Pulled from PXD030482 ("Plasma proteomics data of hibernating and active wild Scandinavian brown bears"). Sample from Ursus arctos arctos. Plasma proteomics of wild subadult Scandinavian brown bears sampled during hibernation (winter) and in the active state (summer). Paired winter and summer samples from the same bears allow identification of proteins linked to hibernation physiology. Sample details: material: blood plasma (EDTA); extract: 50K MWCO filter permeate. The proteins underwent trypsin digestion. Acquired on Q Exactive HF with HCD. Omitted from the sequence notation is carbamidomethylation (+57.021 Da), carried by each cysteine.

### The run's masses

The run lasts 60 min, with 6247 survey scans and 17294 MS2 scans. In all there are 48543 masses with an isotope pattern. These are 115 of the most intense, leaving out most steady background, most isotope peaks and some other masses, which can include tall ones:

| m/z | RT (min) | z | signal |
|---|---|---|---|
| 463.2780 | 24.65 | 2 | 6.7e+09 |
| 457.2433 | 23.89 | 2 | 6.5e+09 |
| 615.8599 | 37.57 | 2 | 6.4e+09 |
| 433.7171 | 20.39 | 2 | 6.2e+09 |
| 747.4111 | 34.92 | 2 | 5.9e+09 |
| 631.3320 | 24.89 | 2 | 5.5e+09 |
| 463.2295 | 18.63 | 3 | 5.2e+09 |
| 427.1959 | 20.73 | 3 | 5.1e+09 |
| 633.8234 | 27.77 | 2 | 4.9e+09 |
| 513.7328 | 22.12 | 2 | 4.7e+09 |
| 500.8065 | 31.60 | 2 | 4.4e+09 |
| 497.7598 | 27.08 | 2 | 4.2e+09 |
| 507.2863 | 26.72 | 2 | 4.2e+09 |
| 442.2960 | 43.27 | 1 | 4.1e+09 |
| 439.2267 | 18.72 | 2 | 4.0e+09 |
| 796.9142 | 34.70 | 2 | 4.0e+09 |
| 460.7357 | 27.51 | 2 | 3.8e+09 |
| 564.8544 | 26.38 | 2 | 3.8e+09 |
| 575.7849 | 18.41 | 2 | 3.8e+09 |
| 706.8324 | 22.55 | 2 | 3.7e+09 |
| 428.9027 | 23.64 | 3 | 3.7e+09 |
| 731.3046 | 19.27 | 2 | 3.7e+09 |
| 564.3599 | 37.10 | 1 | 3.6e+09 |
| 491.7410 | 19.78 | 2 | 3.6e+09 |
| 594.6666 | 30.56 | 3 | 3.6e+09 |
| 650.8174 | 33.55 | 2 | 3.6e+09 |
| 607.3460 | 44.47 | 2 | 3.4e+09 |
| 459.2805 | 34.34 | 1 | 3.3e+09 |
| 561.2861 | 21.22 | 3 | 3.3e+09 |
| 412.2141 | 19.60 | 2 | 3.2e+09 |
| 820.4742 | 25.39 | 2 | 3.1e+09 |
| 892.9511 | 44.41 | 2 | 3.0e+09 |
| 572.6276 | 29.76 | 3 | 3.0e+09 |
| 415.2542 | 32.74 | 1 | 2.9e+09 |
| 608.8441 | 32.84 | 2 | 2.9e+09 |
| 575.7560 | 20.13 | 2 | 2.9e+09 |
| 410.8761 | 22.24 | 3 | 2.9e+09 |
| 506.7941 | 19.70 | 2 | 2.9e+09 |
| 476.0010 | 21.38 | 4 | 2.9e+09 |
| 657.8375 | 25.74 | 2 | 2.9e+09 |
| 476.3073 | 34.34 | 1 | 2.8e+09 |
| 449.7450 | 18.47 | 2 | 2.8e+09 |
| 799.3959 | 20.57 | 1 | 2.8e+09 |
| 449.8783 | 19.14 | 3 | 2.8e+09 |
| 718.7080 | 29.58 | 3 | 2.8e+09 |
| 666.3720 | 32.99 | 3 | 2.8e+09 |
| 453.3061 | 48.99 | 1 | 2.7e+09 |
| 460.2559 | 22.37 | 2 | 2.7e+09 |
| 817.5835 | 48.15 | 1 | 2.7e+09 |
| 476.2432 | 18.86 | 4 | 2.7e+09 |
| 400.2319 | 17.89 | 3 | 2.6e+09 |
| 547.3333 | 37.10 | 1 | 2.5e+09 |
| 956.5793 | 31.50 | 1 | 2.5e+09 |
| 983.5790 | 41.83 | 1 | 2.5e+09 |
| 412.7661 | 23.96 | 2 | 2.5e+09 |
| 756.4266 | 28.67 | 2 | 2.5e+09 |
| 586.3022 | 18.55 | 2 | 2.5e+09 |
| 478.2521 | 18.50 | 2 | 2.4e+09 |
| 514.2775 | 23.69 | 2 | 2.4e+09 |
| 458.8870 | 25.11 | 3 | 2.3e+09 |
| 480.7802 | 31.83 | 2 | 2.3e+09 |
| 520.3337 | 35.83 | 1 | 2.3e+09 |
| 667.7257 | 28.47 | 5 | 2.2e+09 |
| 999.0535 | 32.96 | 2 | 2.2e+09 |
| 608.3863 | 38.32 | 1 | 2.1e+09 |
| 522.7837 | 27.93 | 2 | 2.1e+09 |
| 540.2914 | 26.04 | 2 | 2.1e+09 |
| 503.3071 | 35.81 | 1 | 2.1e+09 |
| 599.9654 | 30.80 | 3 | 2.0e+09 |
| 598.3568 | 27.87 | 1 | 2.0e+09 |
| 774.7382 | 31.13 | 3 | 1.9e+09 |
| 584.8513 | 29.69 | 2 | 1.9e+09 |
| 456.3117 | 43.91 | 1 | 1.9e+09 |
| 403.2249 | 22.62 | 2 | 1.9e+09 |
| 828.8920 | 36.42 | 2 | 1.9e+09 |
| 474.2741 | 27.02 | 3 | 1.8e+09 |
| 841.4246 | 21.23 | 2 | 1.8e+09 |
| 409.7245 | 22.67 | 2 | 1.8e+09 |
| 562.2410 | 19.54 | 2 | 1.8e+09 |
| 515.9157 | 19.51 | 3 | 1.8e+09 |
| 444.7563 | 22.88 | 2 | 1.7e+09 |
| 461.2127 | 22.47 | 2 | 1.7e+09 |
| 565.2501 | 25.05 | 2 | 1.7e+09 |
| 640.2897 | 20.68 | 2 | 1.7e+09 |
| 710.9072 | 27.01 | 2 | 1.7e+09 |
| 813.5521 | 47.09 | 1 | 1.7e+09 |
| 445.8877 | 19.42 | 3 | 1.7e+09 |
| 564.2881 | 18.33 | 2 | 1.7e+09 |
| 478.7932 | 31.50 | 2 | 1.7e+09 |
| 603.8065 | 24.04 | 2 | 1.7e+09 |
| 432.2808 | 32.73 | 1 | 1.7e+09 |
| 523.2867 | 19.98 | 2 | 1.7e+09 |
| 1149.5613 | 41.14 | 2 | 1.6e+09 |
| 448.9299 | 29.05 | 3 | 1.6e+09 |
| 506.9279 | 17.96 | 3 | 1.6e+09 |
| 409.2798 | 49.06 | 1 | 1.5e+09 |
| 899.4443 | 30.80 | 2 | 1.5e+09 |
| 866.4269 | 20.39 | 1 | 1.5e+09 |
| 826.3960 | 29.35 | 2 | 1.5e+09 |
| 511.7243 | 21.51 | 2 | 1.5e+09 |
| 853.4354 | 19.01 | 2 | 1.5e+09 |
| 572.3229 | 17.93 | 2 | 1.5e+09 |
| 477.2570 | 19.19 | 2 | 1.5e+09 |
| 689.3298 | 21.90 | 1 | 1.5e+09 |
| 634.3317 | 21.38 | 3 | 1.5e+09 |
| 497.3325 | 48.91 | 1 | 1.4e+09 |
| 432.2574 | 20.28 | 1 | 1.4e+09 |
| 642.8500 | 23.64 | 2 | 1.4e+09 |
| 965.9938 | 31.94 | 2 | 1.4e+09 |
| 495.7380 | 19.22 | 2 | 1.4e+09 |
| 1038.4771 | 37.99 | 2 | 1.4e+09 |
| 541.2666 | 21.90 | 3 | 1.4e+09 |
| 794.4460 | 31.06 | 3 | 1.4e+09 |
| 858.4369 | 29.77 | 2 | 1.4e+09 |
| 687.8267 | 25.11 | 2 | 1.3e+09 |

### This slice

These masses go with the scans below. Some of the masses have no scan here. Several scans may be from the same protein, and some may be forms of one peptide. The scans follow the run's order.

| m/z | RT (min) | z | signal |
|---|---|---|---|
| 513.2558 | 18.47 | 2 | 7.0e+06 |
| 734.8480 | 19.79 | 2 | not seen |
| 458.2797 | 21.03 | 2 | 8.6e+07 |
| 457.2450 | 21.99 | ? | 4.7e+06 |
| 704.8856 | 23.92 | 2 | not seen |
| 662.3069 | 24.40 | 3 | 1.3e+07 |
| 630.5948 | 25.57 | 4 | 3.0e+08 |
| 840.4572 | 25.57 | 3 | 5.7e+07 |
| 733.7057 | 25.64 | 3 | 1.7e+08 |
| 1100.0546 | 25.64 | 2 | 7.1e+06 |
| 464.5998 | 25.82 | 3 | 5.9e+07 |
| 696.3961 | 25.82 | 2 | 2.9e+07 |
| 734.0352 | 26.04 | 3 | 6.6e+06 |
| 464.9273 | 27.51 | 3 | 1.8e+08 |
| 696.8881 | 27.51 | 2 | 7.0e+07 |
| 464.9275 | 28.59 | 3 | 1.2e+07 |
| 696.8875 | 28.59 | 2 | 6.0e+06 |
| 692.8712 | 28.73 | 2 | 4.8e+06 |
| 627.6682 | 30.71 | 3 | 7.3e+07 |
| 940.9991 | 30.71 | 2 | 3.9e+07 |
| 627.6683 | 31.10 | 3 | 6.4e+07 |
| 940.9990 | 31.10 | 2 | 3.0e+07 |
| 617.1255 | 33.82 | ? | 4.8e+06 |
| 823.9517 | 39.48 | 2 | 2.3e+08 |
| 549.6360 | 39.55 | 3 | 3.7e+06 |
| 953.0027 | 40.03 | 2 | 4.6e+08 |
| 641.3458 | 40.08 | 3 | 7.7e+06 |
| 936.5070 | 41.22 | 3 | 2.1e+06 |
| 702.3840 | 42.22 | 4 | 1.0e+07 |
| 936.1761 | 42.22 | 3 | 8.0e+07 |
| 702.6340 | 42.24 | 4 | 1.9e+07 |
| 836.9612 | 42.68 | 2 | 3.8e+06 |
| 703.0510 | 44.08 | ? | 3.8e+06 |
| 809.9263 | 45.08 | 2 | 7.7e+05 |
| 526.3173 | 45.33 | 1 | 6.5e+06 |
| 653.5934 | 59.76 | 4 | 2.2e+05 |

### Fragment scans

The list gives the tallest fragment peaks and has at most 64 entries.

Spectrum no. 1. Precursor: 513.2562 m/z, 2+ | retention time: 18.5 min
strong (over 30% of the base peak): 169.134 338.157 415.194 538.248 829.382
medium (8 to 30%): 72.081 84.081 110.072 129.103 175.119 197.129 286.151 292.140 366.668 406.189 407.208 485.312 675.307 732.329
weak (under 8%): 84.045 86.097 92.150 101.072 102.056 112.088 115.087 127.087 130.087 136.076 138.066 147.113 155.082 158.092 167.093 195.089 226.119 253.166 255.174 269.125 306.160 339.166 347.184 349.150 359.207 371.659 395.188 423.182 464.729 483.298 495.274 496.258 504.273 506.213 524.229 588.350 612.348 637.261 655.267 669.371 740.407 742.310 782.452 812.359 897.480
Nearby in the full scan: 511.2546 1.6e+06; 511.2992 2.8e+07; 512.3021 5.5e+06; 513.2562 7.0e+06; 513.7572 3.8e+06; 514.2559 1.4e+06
Peak assignments:
a2: 169.134
y7: 829.382
y7²⁺: 415.194
y5²⁺: 338.157
y4: 538.248
immonium H: 110.072
y6: 732.329
y1: 175.119
y6²⁺: 366.668
b2: 197.129
y3: 407.208
internal PGH: 292.140
y5: 675.307
immonium V: 72.081
y7-H2O²⁺: 406.189
y7-NH3: 812.359
internal PGHM: 423.182
internal GH: 195.089
y1-NH3: 158.092
internal PG: 155.082
y8²⁺: 464.729
immonium R-NH3: 112.088
internal GH-CO: 167.093
internal PGHMTM: 655.267
internal PG-CO: 127.087
internal PGHMT: 524.229
y2: 306.160
Putative IDs: {"PVPGHMTMR": "99%"}

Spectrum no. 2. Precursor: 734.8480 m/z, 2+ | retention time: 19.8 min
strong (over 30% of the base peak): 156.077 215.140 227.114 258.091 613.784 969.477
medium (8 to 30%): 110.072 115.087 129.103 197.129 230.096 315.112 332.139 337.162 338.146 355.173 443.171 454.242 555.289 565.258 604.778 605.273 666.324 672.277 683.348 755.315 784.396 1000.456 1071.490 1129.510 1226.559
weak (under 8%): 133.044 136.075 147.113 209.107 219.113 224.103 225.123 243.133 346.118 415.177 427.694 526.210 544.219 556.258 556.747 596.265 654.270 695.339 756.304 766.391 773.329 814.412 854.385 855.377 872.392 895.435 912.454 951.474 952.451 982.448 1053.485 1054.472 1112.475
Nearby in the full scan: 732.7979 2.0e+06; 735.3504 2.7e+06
Peak assignments:
y11²⁺: 613.784
y1: 156.077
a2: 215.140
y9: 969.477
internal PC: 258.091
y2: 227.114
y7: 784.396
internal PC-CO: 230.096
internal PCGQ: 443.171
immonium H: 110.072
y11: 1226.559
y3: 355.173
y5: 555.289
y10: 1129.510
y11-NH3²⁺: 605.273
y11-H2O²⁺: 604.778
y4: 454.242
y3-NH3: 338.146
internal PCG: 315.112
internal PCGQTQ: 672.277
y6: 683.348
y6-NH3: 666.324
y3-H2O: 337.162
y10²⁺: 565.258
b2: 243.133
internal PCGQT: 544.219
internal CGQ: 346.118
y9-NH3: 952.451
y10-NH3: 1112.475
y8-NH3: 895.435
y10-NH3²⁺: 556.747
y9-H2O: 951.474
immonium C(cam): 133.044
b2-H2O: 225.123
y8: 912.454
y7-H2O: 766.391
Putative IDs: {"ELPCGQTQTVQAH": "99%"}

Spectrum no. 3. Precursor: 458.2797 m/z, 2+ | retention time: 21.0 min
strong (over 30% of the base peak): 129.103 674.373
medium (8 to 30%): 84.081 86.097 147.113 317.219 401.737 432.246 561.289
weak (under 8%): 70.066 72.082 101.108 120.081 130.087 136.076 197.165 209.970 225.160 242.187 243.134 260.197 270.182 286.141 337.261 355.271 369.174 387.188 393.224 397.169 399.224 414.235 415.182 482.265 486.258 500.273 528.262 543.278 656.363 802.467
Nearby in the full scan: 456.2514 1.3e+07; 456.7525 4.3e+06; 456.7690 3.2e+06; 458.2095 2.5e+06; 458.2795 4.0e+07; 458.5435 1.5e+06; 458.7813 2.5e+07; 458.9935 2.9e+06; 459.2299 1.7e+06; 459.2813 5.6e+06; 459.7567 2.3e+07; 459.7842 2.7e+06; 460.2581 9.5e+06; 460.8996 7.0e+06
Peak assignments:
y1-H2O: 129.103
y6: 674.373
immonium L/I: 86.097
y4: 432.246
immonium K-NH3: 84.081
y3: 317.219
y7²⁺: 401.737
y1: 147.113
y5: 561.289
b2: 242.187
y7-NH3²⁺: 393.224
y1-NH3: 130.087
y5-H2O: 543.278
b6: 656.363
y7: 802.467
y2: 260.197
b2-NH3: 225.160
b3: 355.271
y4-H2O: 414.235
internal KLEN[+0.9840]: 486.258
internal LE: 243.134
b3-H2O: 337.261
internal N[+0.9840]GL: 286.141
internal LEN[+0.9840]G: 415.182
immonium K: 101.108
Putative IDs: {"LKLEN[+0.9840]GLK": "99%"}

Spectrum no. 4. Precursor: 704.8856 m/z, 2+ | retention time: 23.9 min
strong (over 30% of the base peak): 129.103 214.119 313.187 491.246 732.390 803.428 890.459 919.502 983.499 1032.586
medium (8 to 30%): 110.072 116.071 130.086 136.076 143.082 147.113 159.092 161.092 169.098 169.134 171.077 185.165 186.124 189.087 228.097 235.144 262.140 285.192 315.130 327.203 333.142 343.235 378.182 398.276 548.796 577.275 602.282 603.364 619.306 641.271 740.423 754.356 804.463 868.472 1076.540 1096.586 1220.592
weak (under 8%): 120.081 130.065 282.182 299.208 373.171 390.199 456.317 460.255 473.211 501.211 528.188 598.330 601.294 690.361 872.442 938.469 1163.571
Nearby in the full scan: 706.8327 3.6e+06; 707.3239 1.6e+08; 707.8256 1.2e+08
Peak assignments:
b3: 214.119
y9: 983.499
y9-CH4SO: 919.502
y1-H2O: 129.103
b4: 313.187
y10-CH4SO: 1032.586
y10: 1096.586
a4: 285.192
y1: 147.113
y3: 343.235
y8: 868.472
y1-NH3: 130.086
y10²⁺: 548.796
a3: 186.124
immonium H: 110.072
y4: 456.317
Putative IDs: {"GGVVLN[+0.9840]GAHM[+15.9949]LPVK": "98%"}

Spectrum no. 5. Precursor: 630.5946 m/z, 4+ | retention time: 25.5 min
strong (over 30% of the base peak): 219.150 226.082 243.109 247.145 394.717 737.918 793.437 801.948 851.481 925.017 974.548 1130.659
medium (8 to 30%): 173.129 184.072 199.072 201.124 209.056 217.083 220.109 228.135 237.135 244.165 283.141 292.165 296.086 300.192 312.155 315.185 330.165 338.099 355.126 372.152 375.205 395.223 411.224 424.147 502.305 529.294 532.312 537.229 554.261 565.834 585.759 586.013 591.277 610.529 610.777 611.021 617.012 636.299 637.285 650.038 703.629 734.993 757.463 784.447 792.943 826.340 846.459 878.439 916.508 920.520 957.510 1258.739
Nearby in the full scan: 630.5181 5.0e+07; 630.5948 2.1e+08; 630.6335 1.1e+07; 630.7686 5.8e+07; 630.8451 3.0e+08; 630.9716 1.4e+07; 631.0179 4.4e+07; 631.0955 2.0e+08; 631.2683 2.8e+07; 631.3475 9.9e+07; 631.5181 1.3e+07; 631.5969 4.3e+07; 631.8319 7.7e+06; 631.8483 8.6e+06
Peak assignments:
y10: 1130.659
y16²⁺: 925.017
y14-NH3²⁺: 793.437
y14²⁺: 801.948
y15²⁺: 851.481
internal VF-CO: 219.150
b2-NH3: 226.082
y13²⁺: 737.918
b2: 243.109
internal VF: 247.145
y17²⁺: 974.548
y8: 920.520
y14-H2O²⁺: 792.943
internal SL-CO: 173.129
internal SL: 201.124
internal ESL-H2O: 312.155
y10²⁺: 565.834
y7: 757.463
y6²⁺: 315.185
b3: 372.152
y17³⁺: 650.038
internal SLV: 300.192
internal VQ: 228.135
y16³⁺: 617.012
internal ES-H2O: 199.072
internal ESL: 330.165
y16-NH3²⁺: 916.508
b3-NH3: 355.126
internal FVQ: 375.205
internal PGQ: 283.141
b5-H2O: 554.261
internal ES: 217.083
internal YK: 292.165
y5: 532.312
internal KPIY: 502.305
Putative IDs: {"NQESLVFVQTDKPIYKPGQTVK": "99%"}

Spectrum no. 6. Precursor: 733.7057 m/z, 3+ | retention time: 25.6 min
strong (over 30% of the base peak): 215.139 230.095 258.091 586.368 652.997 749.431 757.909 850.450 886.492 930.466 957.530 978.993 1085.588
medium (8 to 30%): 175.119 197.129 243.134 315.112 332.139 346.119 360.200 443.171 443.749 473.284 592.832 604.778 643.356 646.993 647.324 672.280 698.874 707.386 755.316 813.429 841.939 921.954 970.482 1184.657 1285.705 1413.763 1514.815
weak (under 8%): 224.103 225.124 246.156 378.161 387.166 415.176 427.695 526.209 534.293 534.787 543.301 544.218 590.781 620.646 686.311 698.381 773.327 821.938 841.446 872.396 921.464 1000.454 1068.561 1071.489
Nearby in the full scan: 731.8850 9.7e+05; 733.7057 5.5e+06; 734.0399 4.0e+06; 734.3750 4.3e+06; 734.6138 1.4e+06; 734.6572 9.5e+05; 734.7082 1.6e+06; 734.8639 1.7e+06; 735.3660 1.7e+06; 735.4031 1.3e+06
Compared with scan 2, this peptide measures about 730.41 Da heavier. The peaks in common include that scan's b2. Shifted by that mass: scan 2's y1 to 886.492 (y7 here), y2 to 957.530 (y8 here), y3 to 1085.588 (y9 here), y4 to 1184.657 (y10 here), y5 to 1285.705 (y11 here).
Peak assignments:
y17³⁺: 652.997
y6: 749.431
a2: 215.139
y9: 1085.588
y7: 886.492
y15²⁺: 850.450
y8: 957.530
internal PC: 258.091
y16²⁺: 930.466
y5: 586.368
y17²⁺: 978.993
y13²⁺: 757.909
internal PC-CO: 230.095
y4: 473.284
y11: 1285.705
y10: 1184.657
internal PCGQ: 443.171
y7²⁺: 443.749
y11²⁺: 643.356
y16-NH3²⁺: 921.954
y12-NH3²⁺: 698.874
y15-NH3²⁺: 841.939
y3: 360.200
y12: 1413.763
y13: 1514.815
internal PCG: 315.112
y14-NH3²⁺: 813.429
b2: 243.134
internal PCGQTQ: 672.280
internal CGQ: 346.119
y17-NH3²⁺: 970.482
y10²⁺: 592.832
y12²⁺: 707.386
y1: 175.119
y15-H2O²⁺: 841.446
y9-NH3: 1068.561
y9-NH3²⁺: 534.787
y12-H2O²⁺: 698.381
y9²⁺: 543.301
y14²⁺: 821.938
y16-H2O²⁺: 921.464
b2-H2O: 225.124
y2: 246.156
internal PCGQT: 544.218
y16³⁺: 620.646
Putative IDs: {"ELPCGQTQTVQAHYILNAR": "99%"}

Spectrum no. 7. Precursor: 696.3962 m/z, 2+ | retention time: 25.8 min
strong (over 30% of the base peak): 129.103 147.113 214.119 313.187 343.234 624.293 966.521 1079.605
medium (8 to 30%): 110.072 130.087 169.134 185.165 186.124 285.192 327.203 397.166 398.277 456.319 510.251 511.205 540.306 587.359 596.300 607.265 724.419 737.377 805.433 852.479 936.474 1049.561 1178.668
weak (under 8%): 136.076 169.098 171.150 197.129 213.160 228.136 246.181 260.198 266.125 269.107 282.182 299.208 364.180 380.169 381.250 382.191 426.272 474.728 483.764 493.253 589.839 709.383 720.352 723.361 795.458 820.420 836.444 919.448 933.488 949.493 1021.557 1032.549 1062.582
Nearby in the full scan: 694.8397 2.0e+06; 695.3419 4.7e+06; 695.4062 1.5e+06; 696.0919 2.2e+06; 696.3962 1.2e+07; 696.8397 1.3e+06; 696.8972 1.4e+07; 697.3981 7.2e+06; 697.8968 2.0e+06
Relative to scan 4, this peptide measures about 16.98 Da lighter. Recurring here: scan 4's b3, b4, y1, y3 and y4. Shifted by that mass: that scan's y9 to 966.521, y10 to 1079.605.
Peak assignments:
b3: 214.119
y3: 343.234
y9: 966.521
y10: 1079.605
y1-H2O: 129.103
y1: 147.113
b4: 313.187
a4: 285.192
y8: 852.479
y1-NH3: 130.087
y4: 456.319
y6: 724.419
b11: 1049.561
internal VLN: 327.203
a3: 186.124
b10: 936.474
internal PV-CO: 169.134
y11: 1178.668
y5: 587.359
a5: 398.277
internal VL-CO: 185.165
internal GAHM: 397.166
immonium H: 110.072
b9: 805.433
y9²⁺: 483.764
internal PV: 197.129
y9-NH3: 949.493
y2: 246.181
internal HML: 382.191
y11²⁺: 589.839
internal VL: 213.160
internal NGAH: 380.169
y7: 795.458
y10-NH3: 1062.582
internal HM: 269.107
internal LN: 228.136
b5: 426.272
internal GAH: 266.125
a11: 1021.557
b10-NH3: 919.448
Putative IDs: {"GGVVLNGAHMLPVK": "99%"}

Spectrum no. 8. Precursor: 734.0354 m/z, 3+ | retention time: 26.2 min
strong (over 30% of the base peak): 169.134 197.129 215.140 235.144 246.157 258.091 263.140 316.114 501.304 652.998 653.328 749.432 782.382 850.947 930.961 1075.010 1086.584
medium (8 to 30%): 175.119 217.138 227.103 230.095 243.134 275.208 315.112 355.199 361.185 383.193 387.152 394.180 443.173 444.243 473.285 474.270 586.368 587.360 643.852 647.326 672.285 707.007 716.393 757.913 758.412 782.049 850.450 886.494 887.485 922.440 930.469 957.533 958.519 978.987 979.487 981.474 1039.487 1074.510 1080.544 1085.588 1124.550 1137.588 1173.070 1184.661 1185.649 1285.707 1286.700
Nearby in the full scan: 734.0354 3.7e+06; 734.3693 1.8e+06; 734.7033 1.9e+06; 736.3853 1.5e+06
Peak assignments:
y2: 246.157
y17³⁺: 653.328
a2: 215.140
y15²⁺: 850.947
y16²⁺: 930.961
y6: 749.432
y9+i: 1086.584
y7: 886.494
y8: 957.533
y9: 1085.588
y5: 586.368
y17²⁺: 979.487
y13²⁺+i: 758.412
y11+i: 1286.700
y1: 175.119
y4: 473.285
y16-NH3²⁺: 922.440
y13²⁺: 757.913
b2: 243.134
y11: 1285.707
y10: 1184.661
internal PCG: 315.112
Putative IDs: {"ELPCGQ[+0.9840]TQTVQAHYILNAR": "35%", "ELPCGQTQTVQ[+0.9840]AHYILNAR": "25%", "ELPCGQTQTVQAHYILN[+0.9840]AR": "20%", "ELPCGQTQ[+0.9840]TVQAHYILNAR": "10%", "other": "10%"}
The fragments leave the site open.

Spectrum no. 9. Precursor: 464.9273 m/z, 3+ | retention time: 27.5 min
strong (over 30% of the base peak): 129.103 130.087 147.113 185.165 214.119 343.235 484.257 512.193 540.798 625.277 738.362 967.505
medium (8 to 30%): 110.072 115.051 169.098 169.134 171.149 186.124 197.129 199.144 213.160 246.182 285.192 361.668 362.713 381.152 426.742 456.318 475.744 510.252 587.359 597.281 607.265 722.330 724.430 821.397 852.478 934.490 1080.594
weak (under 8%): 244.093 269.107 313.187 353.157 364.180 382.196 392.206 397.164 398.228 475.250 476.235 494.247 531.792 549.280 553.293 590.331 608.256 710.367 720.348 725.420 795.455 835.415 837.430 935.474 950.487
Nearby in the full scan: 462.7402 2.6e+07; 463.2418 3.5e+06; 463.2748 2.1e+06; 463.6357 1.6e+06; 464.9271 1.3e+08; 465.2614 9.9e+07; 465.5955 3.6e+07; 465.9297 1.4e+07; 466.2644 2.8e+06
Compared with scan 7, this peptide measures about 0.98 Da heavier. The peaks in common include scan 7's b4, y1, y2, y3, y4, y5, y7 and y8. Moved by the same mass, divided by the ion's charge: scan 7's y9 to 967.505, y9²⁺ to 484.257, y10 to 1080.594, y11²⁺ to 590.331.
Peak assignments:
b3: 214.119
y9²⁺: 484.257
y9: 967.505
internal VL-CO: 185.165
y1: 147.113
y3: 343.235
y1-H2O: 129.103
y1-NH3: 130.087
y10²⁺: 540.798
y8²⁺: 426.742
internal VV-CO: 171.149
y4: 456.318
y5: 587.359
y6²⁺: 362.713
a3: 186.124
internal N[+0.9840]GAH: 381.152
internal VL: 213.160
immonium H: 110.072
y8: 852.478
a4: 285.192
internal PV-CO: 169.134
b2: 115.051
y9-NH3²⁺: 475.744
internal VV: 199.144
y2: 246.182
y10: 1080.594
internal PV: 197.129
internal HM: 269.107
b4: 313.187
internal GAHM: 397.164
y7: 795.455
internal N[+0.9840]GA: 244.093
y7²⁺: 398.228
y11²⁺: 590.331
y9-NH3: 950.487
Putative IDs: {"GGVVLN[+0.9840]GAHMLPVK": "99%"}

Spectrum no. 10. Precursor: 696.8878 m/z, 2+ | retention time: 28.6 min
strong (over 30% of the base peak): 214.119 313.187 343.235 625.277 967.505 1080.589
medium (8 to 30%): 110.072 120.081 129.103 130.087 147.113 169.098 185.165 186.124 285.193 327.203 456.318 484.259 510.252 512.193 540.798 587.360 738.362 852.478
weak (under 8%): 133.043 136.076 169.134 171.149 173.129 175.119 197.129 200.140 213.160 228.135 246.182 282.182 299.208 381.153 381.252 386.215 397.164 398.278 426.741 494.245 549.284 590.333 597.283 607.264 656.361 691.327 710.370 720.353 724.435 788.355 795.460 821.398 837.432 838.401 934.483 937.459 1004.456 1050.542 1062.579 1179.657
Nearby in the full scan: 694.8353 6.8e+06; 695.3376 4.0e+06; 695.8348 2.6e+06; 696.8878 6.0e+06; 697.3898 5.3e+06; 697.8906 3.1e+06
Same neutral mass as scan 9, in a different charge state. Recurring here: that scan's y7, y8, y8²⁺, y9, y9²⁺, y10, y10²⁺ and y11²⁺.
Peak assignments:
b3: 214.119
y9: 967.505
y10: 1080.589
y3: 343.235
b4: 313.187
y1-H2O: 129.103
a4: 285.193
y1: 147.113
y8: 852.478
y4: 456.318
y9²⁺: 484.259
a3: 186.124
y10²⁺: 540.798
internal VL-CO: 185.165
y1-NH3: 130.087
immonium H: 110.072
y5: 587.360
y11: 1179.657
b10: 937.459
internal N[+0.9840]GAH: 381.153
b11: 1050.542
internal PV-CO: 169.134
y8²⁺: 426.741
internal PV: 197.129
internal VL: 213.160
internal GAHM: 397.164
y11²⁺: 590.333
y7: 795.460
y2: 246.182
Putative IDs: {"GGVVLN[+0.9840]GAHMLPVK": "99%"}

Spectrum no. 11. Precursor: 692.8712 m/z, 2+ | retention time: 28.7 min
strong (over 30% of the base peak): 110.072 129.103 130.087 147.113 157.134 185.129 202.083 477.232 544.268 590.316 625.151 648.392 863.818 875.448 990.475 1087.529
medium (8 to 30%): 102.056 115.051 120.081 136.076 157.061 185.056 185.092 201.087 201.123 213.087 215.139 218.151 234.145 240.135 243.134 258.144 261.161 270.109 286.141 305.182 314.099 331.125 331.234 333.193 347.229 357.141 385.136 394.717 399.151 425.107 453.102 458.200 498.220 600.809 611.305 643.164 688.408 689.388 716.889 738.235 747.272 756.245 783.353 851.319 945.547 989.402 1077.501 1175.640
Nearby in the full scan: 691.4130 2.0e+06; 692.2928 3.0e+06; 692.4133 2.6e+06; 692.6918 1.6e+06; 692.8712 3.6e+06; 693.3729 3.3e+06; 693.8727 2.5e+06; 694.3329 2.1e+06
Peak assignments:
b2: 185.129
y1-H2O: 129.103
y1: 147.113
y11: 1087.529
a2: 157.134
y1-NH3: 130.087
y11²⁺: 544.268
y9: 875.448
y10: 990.475
y5: 477.232
y6: 590.316
y7: 689.388
y2: 218.151
immonium E: 102.056
internal PDGE: 399.151
internal PD: 213.087
internal PDGEV: 498.220
y3: 305.182
internal GDSA: 331.125
internal GEV: 286.141
internal PDGEVI: 611.305
internal PD-CO: 185.092
y2-NH3: 201.123
y12²⁺: 600.809
internal PDG: 270.109
Putative IDs: {"AILPDGEVIGDSAK": "99%"}

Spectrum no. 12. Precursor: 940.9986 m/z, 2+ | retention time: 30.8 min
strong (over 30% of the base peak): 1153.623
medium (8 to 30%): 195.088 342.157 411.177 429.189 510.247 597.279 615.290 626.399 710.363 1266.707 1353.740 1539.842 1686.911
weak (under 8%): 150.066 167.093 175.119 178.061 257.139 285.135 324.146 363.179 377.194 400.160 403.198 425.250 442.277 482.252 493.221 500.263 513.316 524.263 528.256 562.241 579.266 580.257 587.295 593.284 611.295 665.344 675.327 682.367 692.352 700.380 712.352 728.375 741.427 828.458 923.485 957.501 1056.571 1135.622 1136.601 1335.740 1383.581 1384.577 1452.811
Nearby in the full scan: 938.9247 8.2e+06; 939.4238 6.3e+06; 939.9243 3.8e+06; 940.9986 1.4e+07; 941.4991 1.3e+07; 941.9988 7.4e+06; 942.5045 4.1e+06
Peak assignments:
y11: 1153.623
y13: 1353.740
b2: 195.088
b3: 342.157
y15: 1539.842
y6: 626.399
b6-H2O: 597.279
b5-H2O: 510.247
b7-H2O: 710.363
y16: 1686.911
y12: 1266.707
b4: 429.189
b6: 615.290
b4-H2O: 411.177
y8: 828.458
y14: 1452.811
b5: 528.256
b7: 728.375
a2: 167.093
y4: 442.277
a5: 500.263
b3-H2O: 324.146
y5: 513.316
a7: 700.380
y9: 957.501
y1: 175.119
y10: 1056.571
y4-NH3: 425.250
internal HF: 285.135
y11-H2O: 1135.622
y11-NH3: 1136.601
a6: 587.295
internal HF-CO: 257.139
y7: 741.427
y13-H2O: 1335.740
Putative IDs: {"GHFSVSIPVESDIAPVAR": "99%"}

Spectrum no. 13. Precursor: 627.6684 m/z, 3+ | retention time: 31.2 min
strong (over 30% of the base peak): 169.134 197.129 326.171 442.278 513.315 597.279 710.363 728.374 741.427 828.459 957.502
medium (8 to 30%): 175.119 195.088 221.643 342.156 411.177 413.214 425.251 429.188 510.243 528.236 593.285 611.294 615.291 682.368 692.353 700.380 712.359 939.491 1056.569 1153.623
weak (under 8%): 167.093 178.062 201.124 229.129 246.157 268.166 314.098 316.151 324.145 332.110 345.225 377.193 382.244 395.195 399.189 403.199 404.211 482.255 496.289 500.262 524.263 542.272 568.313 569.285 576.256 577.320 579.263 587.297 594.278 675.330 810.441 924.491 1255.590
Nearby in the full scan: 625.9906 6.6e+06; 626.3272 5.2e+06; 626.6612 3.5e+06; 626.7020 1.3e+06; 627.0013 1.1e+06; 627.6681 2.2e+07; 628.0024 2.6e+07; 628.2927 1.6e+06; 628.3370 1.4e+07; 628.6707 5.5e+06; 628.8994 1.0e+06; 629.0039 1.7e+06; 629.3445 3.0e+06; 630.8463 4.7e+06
Same neutral mass as scan 12, at another charge and at about the same time. Shared peaks include scan 12's y1, y4, y5, y7, y8, y9, y10 and y11.
Peak assignments:
y5: 513.315
y4: 442.278
y9: 957.502
y8: 828.459
b7-H2O: 710.363
internal PV-CO: 169.134
b7: 728.374
internal PV: 197.129
b6-H2O: 597.279
y7: 741.427
internal PVE: 326.171
b5-H2O: 510.243
b6: 615.291
b2: 195.088
y9-H2O: 939.491
b3: 342.156
y10: 1056.569
y1: 175.119
y4-NH3: 425.251
y11: 1153.623
b4: 429.188
a7: 700.380
b8²⁺: 413.214
b4-H2O: 411.177
y4²⁺: 221.643
internal APV: 268.166
internal SI: 201.124
b9: 924.491
internal VES: 316.151
b12: 1255.590
y5-NH3: 496.289
y11²⁺: 577.320
b8-H2O²⁺: 404.211
y2: 246.157
a2: 167.093
internal ESD: 332.110
internal ESD-H2O: 314.098
y11-H2O²⁺: 568.313
y2-NH3: 229.129
y8-H2O: 810.441
y3: 345.225
a6: 587.297
b3-H2O: 324.145
Putative IDs: {"GHFSVSIPVESDIAPVAR": "99%"}

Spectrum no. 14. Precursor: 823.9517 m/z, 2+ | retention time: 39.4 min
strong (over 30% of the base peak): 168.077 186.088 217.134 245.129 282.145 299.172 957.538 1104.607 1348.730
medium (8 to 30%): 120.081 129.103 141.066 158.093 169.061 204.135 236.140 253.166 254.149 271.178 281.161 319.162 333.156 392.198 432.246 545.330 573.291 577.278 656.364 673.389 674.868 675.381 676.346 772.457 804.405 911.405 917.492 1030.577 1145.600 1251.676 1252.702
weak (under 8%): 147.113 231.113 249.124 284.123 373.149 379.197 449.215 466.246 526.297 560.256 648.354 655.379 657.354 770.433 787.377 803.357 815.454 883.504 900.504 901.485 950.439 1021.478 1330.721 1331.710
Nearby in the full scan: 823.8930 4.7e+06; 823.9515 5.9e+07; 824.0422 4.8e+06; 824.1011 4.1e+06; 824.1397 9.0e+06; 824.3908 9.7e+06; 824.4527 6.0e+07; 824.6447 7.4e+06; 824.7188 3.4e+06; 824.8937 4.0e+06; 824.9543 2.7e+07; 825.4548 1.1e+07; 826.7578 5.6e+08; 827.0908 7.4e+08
Peak assignments:
b3: 299.172
b2: 186.088
y12: 1348.730
b3-NH3: 282.145
internal PF-CO: 217.134
y10: 1104.607
y9: 957.538
b2-H2O: 168.077
internal PF: 245.129
y2: 204.135
y3: 319.162
y6: 673.389
immonium F: 120.081
internal PFFGQ: 577.278
internal PFFGQV: 676.346
y7: 772.457
b3-H2O: 281.161
y4: 432.246
y5: 545.330
y11: 1251.676
y12²⁺: 674.868
y6-NH3: 656.364
a2: 158.093
b2-NH3: 169.061
y1-H2O: 129.103
internal PFF: 392.198
a3: 271.178
internal FGQ: 333.156
y12-NH3: 1331.710
b4-NH3: 379.197
y6-H2O: 655.379
y1: 147.113
y12-H2O: 1330.721
Putative IDs: {"QGIPFFGQVQLLDGK": "99%"}

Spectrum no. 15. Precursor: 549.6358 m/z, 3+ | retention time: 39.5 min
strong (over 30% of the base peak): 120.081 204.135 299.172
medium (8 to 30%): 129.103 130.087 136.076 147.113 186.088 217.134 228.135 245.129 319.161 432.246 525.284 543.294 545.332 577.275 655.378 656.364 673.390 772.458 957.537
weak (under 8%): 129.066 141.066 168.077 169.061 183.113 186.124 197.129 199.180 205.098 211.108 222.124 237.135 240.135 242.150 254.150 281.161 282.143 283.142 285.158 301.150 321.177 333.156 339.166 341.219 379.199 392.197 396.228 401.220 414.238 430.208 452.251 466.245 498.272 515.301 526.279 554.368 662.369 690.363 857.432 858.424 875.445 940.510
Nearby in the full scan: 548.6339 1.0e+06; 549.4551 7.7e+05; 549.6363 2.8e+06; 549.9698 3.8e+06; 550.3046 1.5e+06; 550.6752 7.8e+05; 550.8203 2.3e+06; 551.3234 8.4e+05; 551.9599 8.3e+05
The same neutral mass as scan 14, at another charge and at about the same time. Recurring here: scan 14's y1, y2, y3, y4, y5, y6, y7 and y9.
Peak assignments:
immonium F: 120.081
y2: 204.135
b3: 299.172
y3: 319.161
b2: 186.088
y1-H2O: 129.103
y5: 545.332
y6-NH3: 656.364
y4: 432.246
b5: 543.294
internal PF-CO: 217.134
y7: 772.458
y6: 673.390
internal PF: 245.129
internal QV: 228.135
internal PFFGQ: 577.275
y1: 147.113
b5-H2O: 525.284
y9: 957.537
y1-NH3: 130.087
y6-H2O: 655.378
internal PFF: 392.197
internal FGQ: 333.156
b3-H2O: 281.161
b3-NH3: 282.143
a5: 515.301
y2-H2O: 186.124
b6: 690.363
b2-NH3: 169.061
b2-H2O: 168.077
internal VQL: 341.219
b4: 396.228
b8: 875.445
internal QL: 242.150
y9-NH3: 940.510
b8-H2O: 857.432
internal GQV: 285.158
b4-NH3: 379.199
y4-H2O: 414.238
internal FG: 205.098
a6: 662.369
y3-H2O: 301.150
b8-NH3: 858.424
Putative IDs: {"QGIPFFGQVQLLDGK": "99%"}

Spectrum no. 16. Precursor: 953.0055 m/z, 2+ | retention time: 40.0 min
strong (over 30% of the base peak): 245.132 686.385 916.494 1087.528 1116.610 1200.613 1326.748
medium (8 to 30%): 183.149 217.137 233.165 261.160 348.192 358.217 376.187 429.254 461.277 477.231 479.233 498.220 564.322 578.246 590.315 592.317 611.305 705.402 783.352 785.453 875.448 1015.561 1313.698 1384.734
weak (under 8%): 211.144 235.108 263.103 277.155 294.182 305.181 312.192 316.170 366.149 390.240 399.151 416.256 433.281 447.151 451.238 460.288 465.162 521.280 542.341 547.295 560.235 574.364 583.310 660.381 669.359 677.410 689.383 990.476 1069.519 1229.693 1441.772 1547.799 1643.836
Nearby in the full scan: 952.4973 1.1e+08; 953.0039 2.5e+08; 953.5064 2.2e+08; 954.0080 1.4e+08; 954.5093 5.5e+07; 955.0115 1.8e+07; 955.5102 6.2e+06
Against scan 11, this peptide measures about 520.27 Da heavier. The peaks in common include scan 11's y3, y5, y6, y7, y9, y10 and y11. Shifted by that mass: that scan's b2 to 705.402 (b6 here).
Peak assignments:
y11: 1087.528
y12: 1200.613
b2: 245.132
b5: 592.317
y9: 875.448
internal IYA: 348.192
y5: 477.231
a2: 217.137
y6: 590.315
b3: 358.217
internal LIYA: 461.277
y13: 1313.698
b6: 705.402
internal LP-CO: 183.149
y14: 1384.734
a5: 564.322
internal PDGEV: 498.220
internal PDGEVI: 611.305
y7: 689.383
internal YA: 235.108
internal PDGE: 399.151
y11-H2O: 1069.519
y15: 1547.799
internal LP: 211.144
y10: 990.476
internal IY: 277.155
y3: 305.181
a6: 677.410
b4: 521.280
internal LIY: 390.240
Putative IDs: {"MLIYAILPDGEVIGDSAK": "99%"}

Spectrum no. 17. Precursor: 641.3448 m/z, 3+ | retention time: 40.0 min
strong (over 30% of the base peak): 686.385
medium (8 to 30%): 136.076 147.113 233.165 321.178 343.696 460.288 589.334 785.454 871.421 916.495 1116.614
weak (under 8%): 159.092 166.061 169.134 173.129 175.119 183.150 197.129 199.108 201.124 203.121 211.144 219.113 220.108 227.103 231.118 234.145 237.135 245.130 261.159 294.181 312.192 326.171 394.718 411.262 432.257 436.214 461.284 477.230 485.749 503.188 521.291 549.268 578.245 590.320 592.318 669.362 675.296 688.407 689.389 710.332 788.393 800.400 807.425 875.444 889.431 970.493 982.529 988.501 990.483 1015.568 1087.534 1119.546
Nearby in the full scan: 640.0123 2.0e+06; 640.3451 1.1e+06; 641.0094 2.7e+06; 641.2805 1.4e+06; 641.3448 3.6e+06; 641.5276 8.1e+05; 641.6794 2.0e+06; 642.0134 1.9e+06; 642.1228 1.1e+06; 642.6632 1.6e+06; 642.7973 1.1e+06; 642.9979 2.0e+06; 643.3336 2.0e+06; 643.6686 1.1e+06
Peak assignments:
immonium Y: 136.076
y1: 147.113
y6: 590.320
y2-NH3: 201.124
b5: 592.318
y9: 875.444
y5: 477.230
y10: 990.483
b2: 245.130
y7: 689.389
y8-H2O: 800.400
Putative IDs: {"MLIYAILP[+15.9949]DGEVIGDSAK with an M+1 precursor": "50%", "M[+15.9949]LIYAILPDGEVIGDSAK with an M+1 precursor": "5%", "other": "45%"}
The fragments leave the site open.

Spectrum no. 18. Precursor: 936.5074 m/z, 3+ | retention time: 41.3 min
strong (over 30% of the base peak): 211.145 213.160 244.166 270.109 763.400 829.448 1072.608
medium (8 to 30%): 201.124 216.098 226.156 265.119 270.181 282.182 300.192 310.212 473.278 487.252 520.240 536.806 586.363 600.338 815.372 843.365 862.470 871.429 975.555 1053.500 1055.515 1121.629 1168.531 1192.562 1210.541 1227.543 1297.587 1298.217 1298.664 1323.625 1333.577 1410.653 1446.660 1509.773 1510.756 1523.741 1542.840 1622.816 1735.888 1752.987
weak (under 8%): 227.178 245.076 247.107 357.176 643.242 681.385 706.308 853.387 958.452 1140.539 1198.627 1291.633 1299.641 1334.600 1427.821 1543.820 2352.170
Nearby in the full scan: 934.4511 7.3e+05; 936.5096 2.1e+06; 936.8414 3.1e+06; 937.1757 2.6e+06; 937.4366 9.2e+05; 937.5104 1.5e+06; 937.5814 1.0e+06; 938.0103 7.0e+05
Peak assignments:
y9: 1072.608
y2: 244.166
b2: 213.160
y6: 763.400
internal PL: 211.145
y7: 862.470
y15: 1752.987
b3-H2O: 282.182
internal PLV: 310.212
b9: 1055.515
b3: 300.192
b14: 1622.816
y5: 600.338
y4: 487.252
internal PLVY: 473.278
b15: 1735.888
internal PLVYI: 586.363
y8: 975.555
y2-H2O: 226.156
y13: 1542.840
y9²⁺: 536.806
internal YIQD: 520.240
internal SL: 201.124
y12: 1427.821
internal PLN[+0.9840]ELI: 681.385
internal LI: 227.178
internal DE: 245.076
internal IQD: 357.176
Putative IDs: {"IVSLDENFHPLN[+0.9840]ELIPLVYIQDPK": "90%"}

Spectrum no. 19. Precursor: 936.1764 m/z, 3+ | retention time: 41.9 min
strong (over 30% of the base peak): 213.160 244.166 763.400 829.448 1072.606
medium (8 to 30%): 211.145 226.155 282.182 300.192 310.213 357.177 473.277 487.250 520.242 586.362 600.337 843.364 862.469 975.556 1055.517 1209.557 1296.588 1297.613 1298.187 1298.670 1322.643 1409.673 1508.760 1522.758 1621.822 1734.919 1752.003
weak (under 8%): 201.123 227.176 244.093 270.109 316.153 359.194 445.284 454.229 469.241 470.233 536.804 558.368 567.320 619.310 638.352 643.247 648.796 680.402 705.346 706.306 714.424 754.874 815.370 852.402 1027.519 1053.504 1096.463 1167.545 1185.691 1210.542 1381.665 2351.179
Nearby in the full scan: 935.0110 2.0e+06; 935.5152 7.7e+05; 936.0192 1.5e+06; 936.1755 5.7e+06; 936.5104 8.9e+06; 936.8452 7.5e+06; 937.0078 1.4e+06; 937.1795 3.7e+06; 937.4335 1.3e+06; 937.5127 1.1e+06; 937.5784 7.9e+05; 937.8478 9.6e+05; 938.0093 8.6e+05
Relative to scan 18, this peptide measures about 0.99 Da lighter. Shared peaks include scan 18's y2, y4, y5, y6, y7, y8, y9 and y9²⁺. Shifted by that mass: that scan's b14 to 1621.822, b15 to 1734.919, y15 to 1752.003.
Peak assignments:
y9: 1072.606
y2: 244.166
b2: 213.160
y6: 763.400
internal PL: 211.145
y7: 862.469
internal PLV: 310.213
b14: 1621.822
internal PLVY: 473.277
b9: 1055.517
b15: 1734.919
b13: 1508.760
y5: 600.337
y15: 1752.003
b3-H2O: 282.182
y4: 487.250
b3: 300.192
internal PLVYI: 586.362
y8: 975.556
internal YIQD: 520.242
internal LNE: 357.177
y2-H2O: 226.155
b13²⁺: 754.874
y10: 1185.691
internal EN: 244.093
y9²⁺: 536.804
internal PLNE: 454.229
y3: 359.194
internal PLVYIQ: 714.424
internal PLNELI: 680.402
a9: 1027.519
internal SL: 201.123
y4-H2O: 469.241
internal LI: 227.176
internal SLD: 316.153
Putative IDs: {"IVSLDENFHPLNELIPLVYIQDPK": "99%"}

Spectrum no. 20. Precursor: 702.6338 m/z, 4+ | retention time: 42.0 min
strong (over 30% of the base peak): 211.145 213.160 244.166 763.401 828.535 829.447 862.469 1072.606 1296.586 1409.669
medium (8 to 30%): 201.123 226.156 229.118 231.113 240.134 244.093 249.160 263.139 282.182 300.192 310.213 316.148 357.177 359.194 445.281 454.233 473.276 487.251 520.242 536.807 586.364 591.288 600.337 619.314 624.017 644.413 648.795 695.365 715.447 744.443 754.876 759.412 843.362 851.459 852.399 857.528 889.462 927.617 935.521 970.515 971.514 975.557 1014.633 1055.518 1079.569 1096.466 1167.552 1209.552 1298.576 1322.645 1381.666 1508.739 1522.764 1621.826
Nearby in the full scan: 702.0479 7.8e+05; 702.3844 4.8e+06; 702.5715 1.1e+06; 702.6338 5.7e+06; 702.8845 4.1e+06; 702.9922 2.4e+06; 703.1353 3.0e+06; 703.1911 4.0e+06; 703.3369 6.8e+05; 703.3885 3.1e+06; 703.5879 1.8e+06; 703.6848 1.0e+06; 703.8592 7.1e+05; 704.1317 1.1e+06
Peak assignments:
y2: 244.166
y9: 1072.606
y6: 763.401
y7: 862.469
internal PL: 211.145
b2: 213.160
internal PLV: 310.213
y5: 600.337
b13²⁺: 754.876
y9²⁺: 536.807
y8: 975.557
internal PLVY: 473.276
internal SL: 201.123
y4: 487.251
internal YIQD: 520.242
b3: 300.192
internal EN: 244.093
y2-H2O: 226.156
internal LNE: 357.177
b9: 1055.518
b3-H2O: 282.182
b13: 1508.739
internal PLVYI: 586.364
internal LD: 229.118
internal PLNE: 454.233
y3: 359.194
b14: 1621.826
internal VY: 263.139
Putative IDs: {"IVSLDENFHPLNELIPLVYIQDPK with an M+1 precursor": "99%"}

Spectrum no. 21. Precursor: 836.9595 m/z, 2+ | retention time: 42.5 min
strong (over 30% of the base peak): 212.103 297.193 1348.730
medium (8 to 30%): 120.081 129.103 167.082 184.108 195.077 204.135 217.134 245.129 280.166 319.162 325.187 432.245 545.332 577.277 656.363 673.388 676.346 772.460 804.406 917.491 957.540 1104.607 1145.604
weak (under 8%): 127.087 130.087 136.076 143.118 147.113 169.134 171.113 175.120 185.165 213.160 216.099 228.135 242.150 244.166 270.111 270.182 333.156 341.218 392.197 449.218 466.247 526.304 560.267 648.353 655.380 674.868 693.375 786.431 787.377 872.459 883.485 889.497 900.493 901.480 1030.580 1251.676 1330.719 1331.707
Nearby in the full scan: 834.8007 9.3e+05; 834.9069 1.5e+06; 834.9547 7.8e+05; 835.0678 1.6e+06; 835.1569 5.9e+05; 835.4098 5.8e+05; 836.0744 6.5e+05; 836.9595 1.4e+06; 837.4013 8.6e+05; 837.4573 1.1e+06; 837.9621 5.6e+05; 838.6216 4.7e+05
Against scan 14, the neutral mass is about 26.02 Da heavier. The peaks in common include scan 14's y5, y6, y7, y9, y10, y11, y12 and y12²⁺. Moved by the same mass: that scan's b2 to 212.103, b3 to 325.187.
Peak assignments:
b2: 212.103
a3: 297.193
y12: 1348.730
b3: 325.187
internal PF-CO: 217.134
y10: 1104.607
y9: 957.540
internal PF: 245.129
a2: 184.108
internal PFFGQ: 577.277
internal PFFGQV: 676.346
y6: 673.388
immonium F: 120.081
y1-H2O: 129.103
y3: 319.162
b2-NH3: 195.077
y2: 204.135
y5: 545.332
y7: 772.460
y4: 432.245
y6-NH3: 656.363
y12²⁺: 674.868
internal PFF: 392.197
y11: 1251.676
internal GI-CO: 143.118
internal GI: 171.113
a1: 127.087
y12-NH3: 1331.707
y12-H2O: 1330.719
y1: 147.113
internal FGQ: 333.156
y6-H2O: 655.380
y1-NH3: 130.087
internal QV: 228.135
internal PFFG: 449.218
internal QL: 242.150
y8-NH3: 883.485
internal VQL: 341.218
Putative IDs: {"[+26.0157]-QGIPFFGQVQLLDGK": "90%"}

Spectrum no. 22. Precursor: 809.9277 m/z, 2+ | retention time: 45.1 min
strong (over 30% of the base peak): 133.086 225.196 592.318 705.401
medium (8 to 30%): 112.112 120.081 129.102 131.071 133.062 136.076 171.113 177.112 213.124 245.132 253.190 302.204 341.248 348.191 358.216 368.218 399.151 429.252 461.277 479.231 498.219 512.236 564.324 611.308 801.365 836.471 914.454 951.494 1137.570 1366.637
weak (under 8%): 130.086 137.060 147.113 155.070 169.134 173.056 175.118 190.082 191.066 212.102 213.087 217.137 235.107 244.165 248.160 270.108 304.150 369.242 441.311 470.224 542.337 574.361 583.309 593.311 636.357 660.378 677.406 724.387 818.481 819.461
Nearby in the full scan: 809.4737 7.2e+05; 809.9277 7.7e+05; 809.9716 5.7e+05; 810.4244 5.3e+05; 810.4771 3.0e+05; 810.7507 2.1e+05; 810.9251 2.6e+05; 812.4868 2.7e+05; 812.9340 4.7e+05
Compared with scan 16, this peptide measures about 286.16 Da lighter. Shared peaks include scan 16's b2, b3, b5 and b6. Shifted by that mass: scan 16's y11 to 801.365 (y8 here), y12 to 914.454 (y9 here).
Peak assignments:
b5: 592.318
b6: 705.401
internal PDGE: 399.151
internal PDGEVI: 611.308
internal PDGEV: 498.219
b2: 245.132
y8: 801.365
internal IYA: 348.191
b3: 358.216
immonium Y: 136.076
internal LIYA: 461.277
y9: 914.454
a5: 564.324
y3: 304.150
a2: 217.137
b7: 818.481
y2: 191.066
y2-H2O: 173.056
internal PDG: 270.108
a6: 677.406
Putative IDs: {"MLIYAILPDGEVIGD": "99%"}

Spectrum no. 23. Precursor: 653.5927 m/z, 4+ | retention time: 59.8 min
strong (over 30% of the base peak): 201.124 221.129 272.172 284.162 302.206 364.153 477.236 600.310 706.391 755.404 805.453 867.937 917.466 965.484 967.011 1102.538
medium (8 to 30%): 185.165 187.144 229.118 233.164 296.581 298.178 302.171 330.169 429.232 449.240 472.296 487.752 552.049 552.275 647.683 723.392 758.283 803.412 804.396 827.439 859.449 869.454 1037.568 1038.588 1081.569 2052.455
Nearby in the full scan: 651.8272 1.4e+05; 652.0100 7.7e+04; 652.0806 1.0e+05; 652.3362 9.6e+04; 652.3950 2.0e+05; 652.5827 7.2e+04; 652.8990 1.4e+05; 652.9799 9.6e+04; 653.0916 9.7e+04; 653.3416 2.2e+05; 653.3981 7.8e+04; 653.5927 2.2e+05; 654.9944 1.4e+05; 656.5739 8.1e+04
Peak assignments:
b2: 201.124
internal FTD: 364.153
y8: 965.484
y6: 706.391
y14²⁺: 867.937
y15²⁺: 917.466
y7: 805.453
y2: 272.172
y9: 1102.538
y16²⁺: 967.011
internal LFTD: 477.236
y13²⁺: 803.412
internal TDL: 330.169
internal TVP: 298.178
y4: 472.296
internal TDLV: 429.232
internal DL: 229.118
b4: 449.240
Putative IDs: {"SLFTDLVVEKDLFHCVSFTVPR with an M+2 precursor": "98%"}

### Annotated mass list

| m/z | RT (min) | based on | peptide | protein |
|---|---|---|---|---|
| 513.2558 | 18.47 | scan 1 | PVPGHMTMR | Alpha-2-macroglobulin (A0A384CLK6) |
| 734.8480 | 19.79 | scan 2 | ELPCGQTQTVQAH | Alpha-2-macroglobulin (A0A384CLK6) |
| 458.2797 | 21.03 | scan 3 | LKLEN[+0.9840]GLK | Alpha-2-macroglobulin (A0A384CLK6) |
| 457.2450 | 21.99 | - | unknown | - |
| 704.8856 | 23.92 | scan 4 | GGVVLN[+0.9840]GAHM[+15.9949]LPVK | Alpha-2-macroglobulin (A0A384CLK6) |
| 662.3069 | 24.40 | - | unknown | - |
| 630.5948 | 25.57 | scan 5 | NQESLVFVQTDKPIYKPGQTVK | Alpha-2-macroglobulin (A0A384CLK6) |
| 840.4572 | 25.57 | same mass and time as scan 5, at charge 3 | NQESLVFVQTDKPIYKPGQTVK | Alpha-2-macroglobulin (A0A384CLK6) |
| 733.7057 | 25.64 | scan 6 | ELPCGQTQTVQAHYILNAR | Alpha-2-macroglobulin (A0A384CLK6) |
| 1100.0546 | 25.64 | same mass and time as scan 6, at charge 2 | ELPCGQTQTVQAHYILNAR | Alpha-2-macroglobulin (A0A384CLK6) |
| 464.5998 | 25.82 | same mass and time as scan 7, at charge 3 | GGVVLNGAHMLPVK | Alpha-2-macroglobulin (A0A384CLK6) |
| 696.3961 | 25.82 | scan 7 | GGVVLNGAHMLPVK | Alpha-2-macroglobulin (A0A384CLK6) |
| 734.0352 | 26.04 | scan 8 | ELPCGQ[+0.9840]TQTVQAHYILNAR (site uncertain) | Alpha-2-macroglobulin (A0A384CLK6) |
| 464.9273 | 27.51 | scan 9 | GGVVLN[+0.9840]GAHMLPVK | Alpha-2-macroglobulin (A0A384CLK6) |
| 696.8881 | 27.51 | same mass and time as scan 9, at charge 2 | GGVVLN[+0.9840]GAHMLPVK | Alpha-2-macroglobulin (A0A384CLK6) |
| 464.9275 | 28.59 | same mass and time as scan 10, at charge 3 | GGVVLN[+0.9840]GAHMLPVK | Alpha-2-macroglobulin (A0A384CLK6) |
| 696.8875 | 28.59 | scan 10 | GGVVLN[+0.9840]GAHMLPVK | Alpha-2-macroglobulin (A0A384CLK6) |
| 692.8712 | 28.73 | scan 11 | AILPDGEVIGDSAK | Alpha-2-macroglobulin (A0A384CLK6) |
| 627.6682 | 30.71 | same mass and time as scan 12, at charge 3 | GHFSVSIPVESDIAPVAR | Alpha-2-macroglobulin (A0A384CLK6) |
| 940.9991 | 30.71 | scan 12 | GHFSVSIPVESDIAPVAR | Alpha-2-macroglobulin (A0A384CLK6) |
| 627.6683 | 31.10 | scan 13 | GHFSVSIPVESDIAPVAR | Alpha-2-macroglobulin (A0A384CLK6) |
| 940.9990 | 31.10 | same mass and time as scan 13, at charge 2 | GHFSVSIPVESDIAPVAR | Alpha-2-macroglobulin (A0A384CLK6) |
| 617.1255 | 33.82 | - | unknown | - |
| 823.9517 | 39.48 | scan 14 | QGIPFFGQVQLLDGK | Alpha-2-macroglobulin (A0A384CLK6) |
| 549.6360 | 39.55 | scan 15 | QGIPFFGQVQLLDGK | Alpha-2-macroglobulin (A0A384CLK6) |
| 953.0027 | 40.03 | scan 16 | MLIYAILPDGEVIGDSAK | Alpha-2-macroglobulin (A0A384CLK6) |
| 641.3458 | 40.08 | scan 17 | MLIYAILP[+15.9949]DGEVIGDSAK with an M+1 precursor (uncertain) | Alpha-2-macroglobulin (A0A384CLK6), if the peptide is right |
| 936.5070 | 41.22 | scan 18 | IVSLDENFHPLN[+0.9840]ELIPLVYIQDPK | Alpha-2-macroglobulin (A0A384CLK6) |
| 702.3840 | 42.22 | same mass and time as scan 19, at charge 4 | IVSLDENFHPLNELIPLVYIQDPK | Alpha-2-macroglobulin (A0A384CLK6) |
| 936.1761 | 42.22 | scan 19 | IVSLDENFHPLNELIPLVYIQDPK | Alpha-2-macroglobulin (A0A384CLK6) |
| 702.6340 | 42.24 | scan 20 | IVSLDENFHPLNELIPLVYIQDPK with an M+1 precursor | Alpha-2-macroglobulin (A0A384CLK6) |
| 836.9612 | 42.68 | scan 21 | [+26.0157]-QGIPFFGQVQLLDGK | Alpha-2-macroglobulin (A0A384CLK6) |
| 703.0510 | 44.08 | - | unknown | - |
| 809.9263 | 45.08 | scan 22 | MLIYAILPDGEVIGD | Alpha-2-macroglobulin (A0A384CLK6) |
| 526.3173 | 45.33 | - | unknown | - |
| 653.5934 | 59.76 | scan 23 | SLFTDLVVEKDLFHCVSFTVPR with an M+2 precursor | a variant or close relative of Alpha-2-macroglobulin (A0A384CLK6) |

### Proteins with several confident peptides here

- Scans 1, 2, 3, 4, 5, 6, 7, 8, 9, 10, 11, 12, 13, 14, 15, 16, 18, 19, 20, 21, 22 and 23: 13 peptides of Alpha-2-macroglobulin (LOC103669158, A0A384CLK6, Ursus maritimus) or of its close relatives. Scan 17 may belong here too.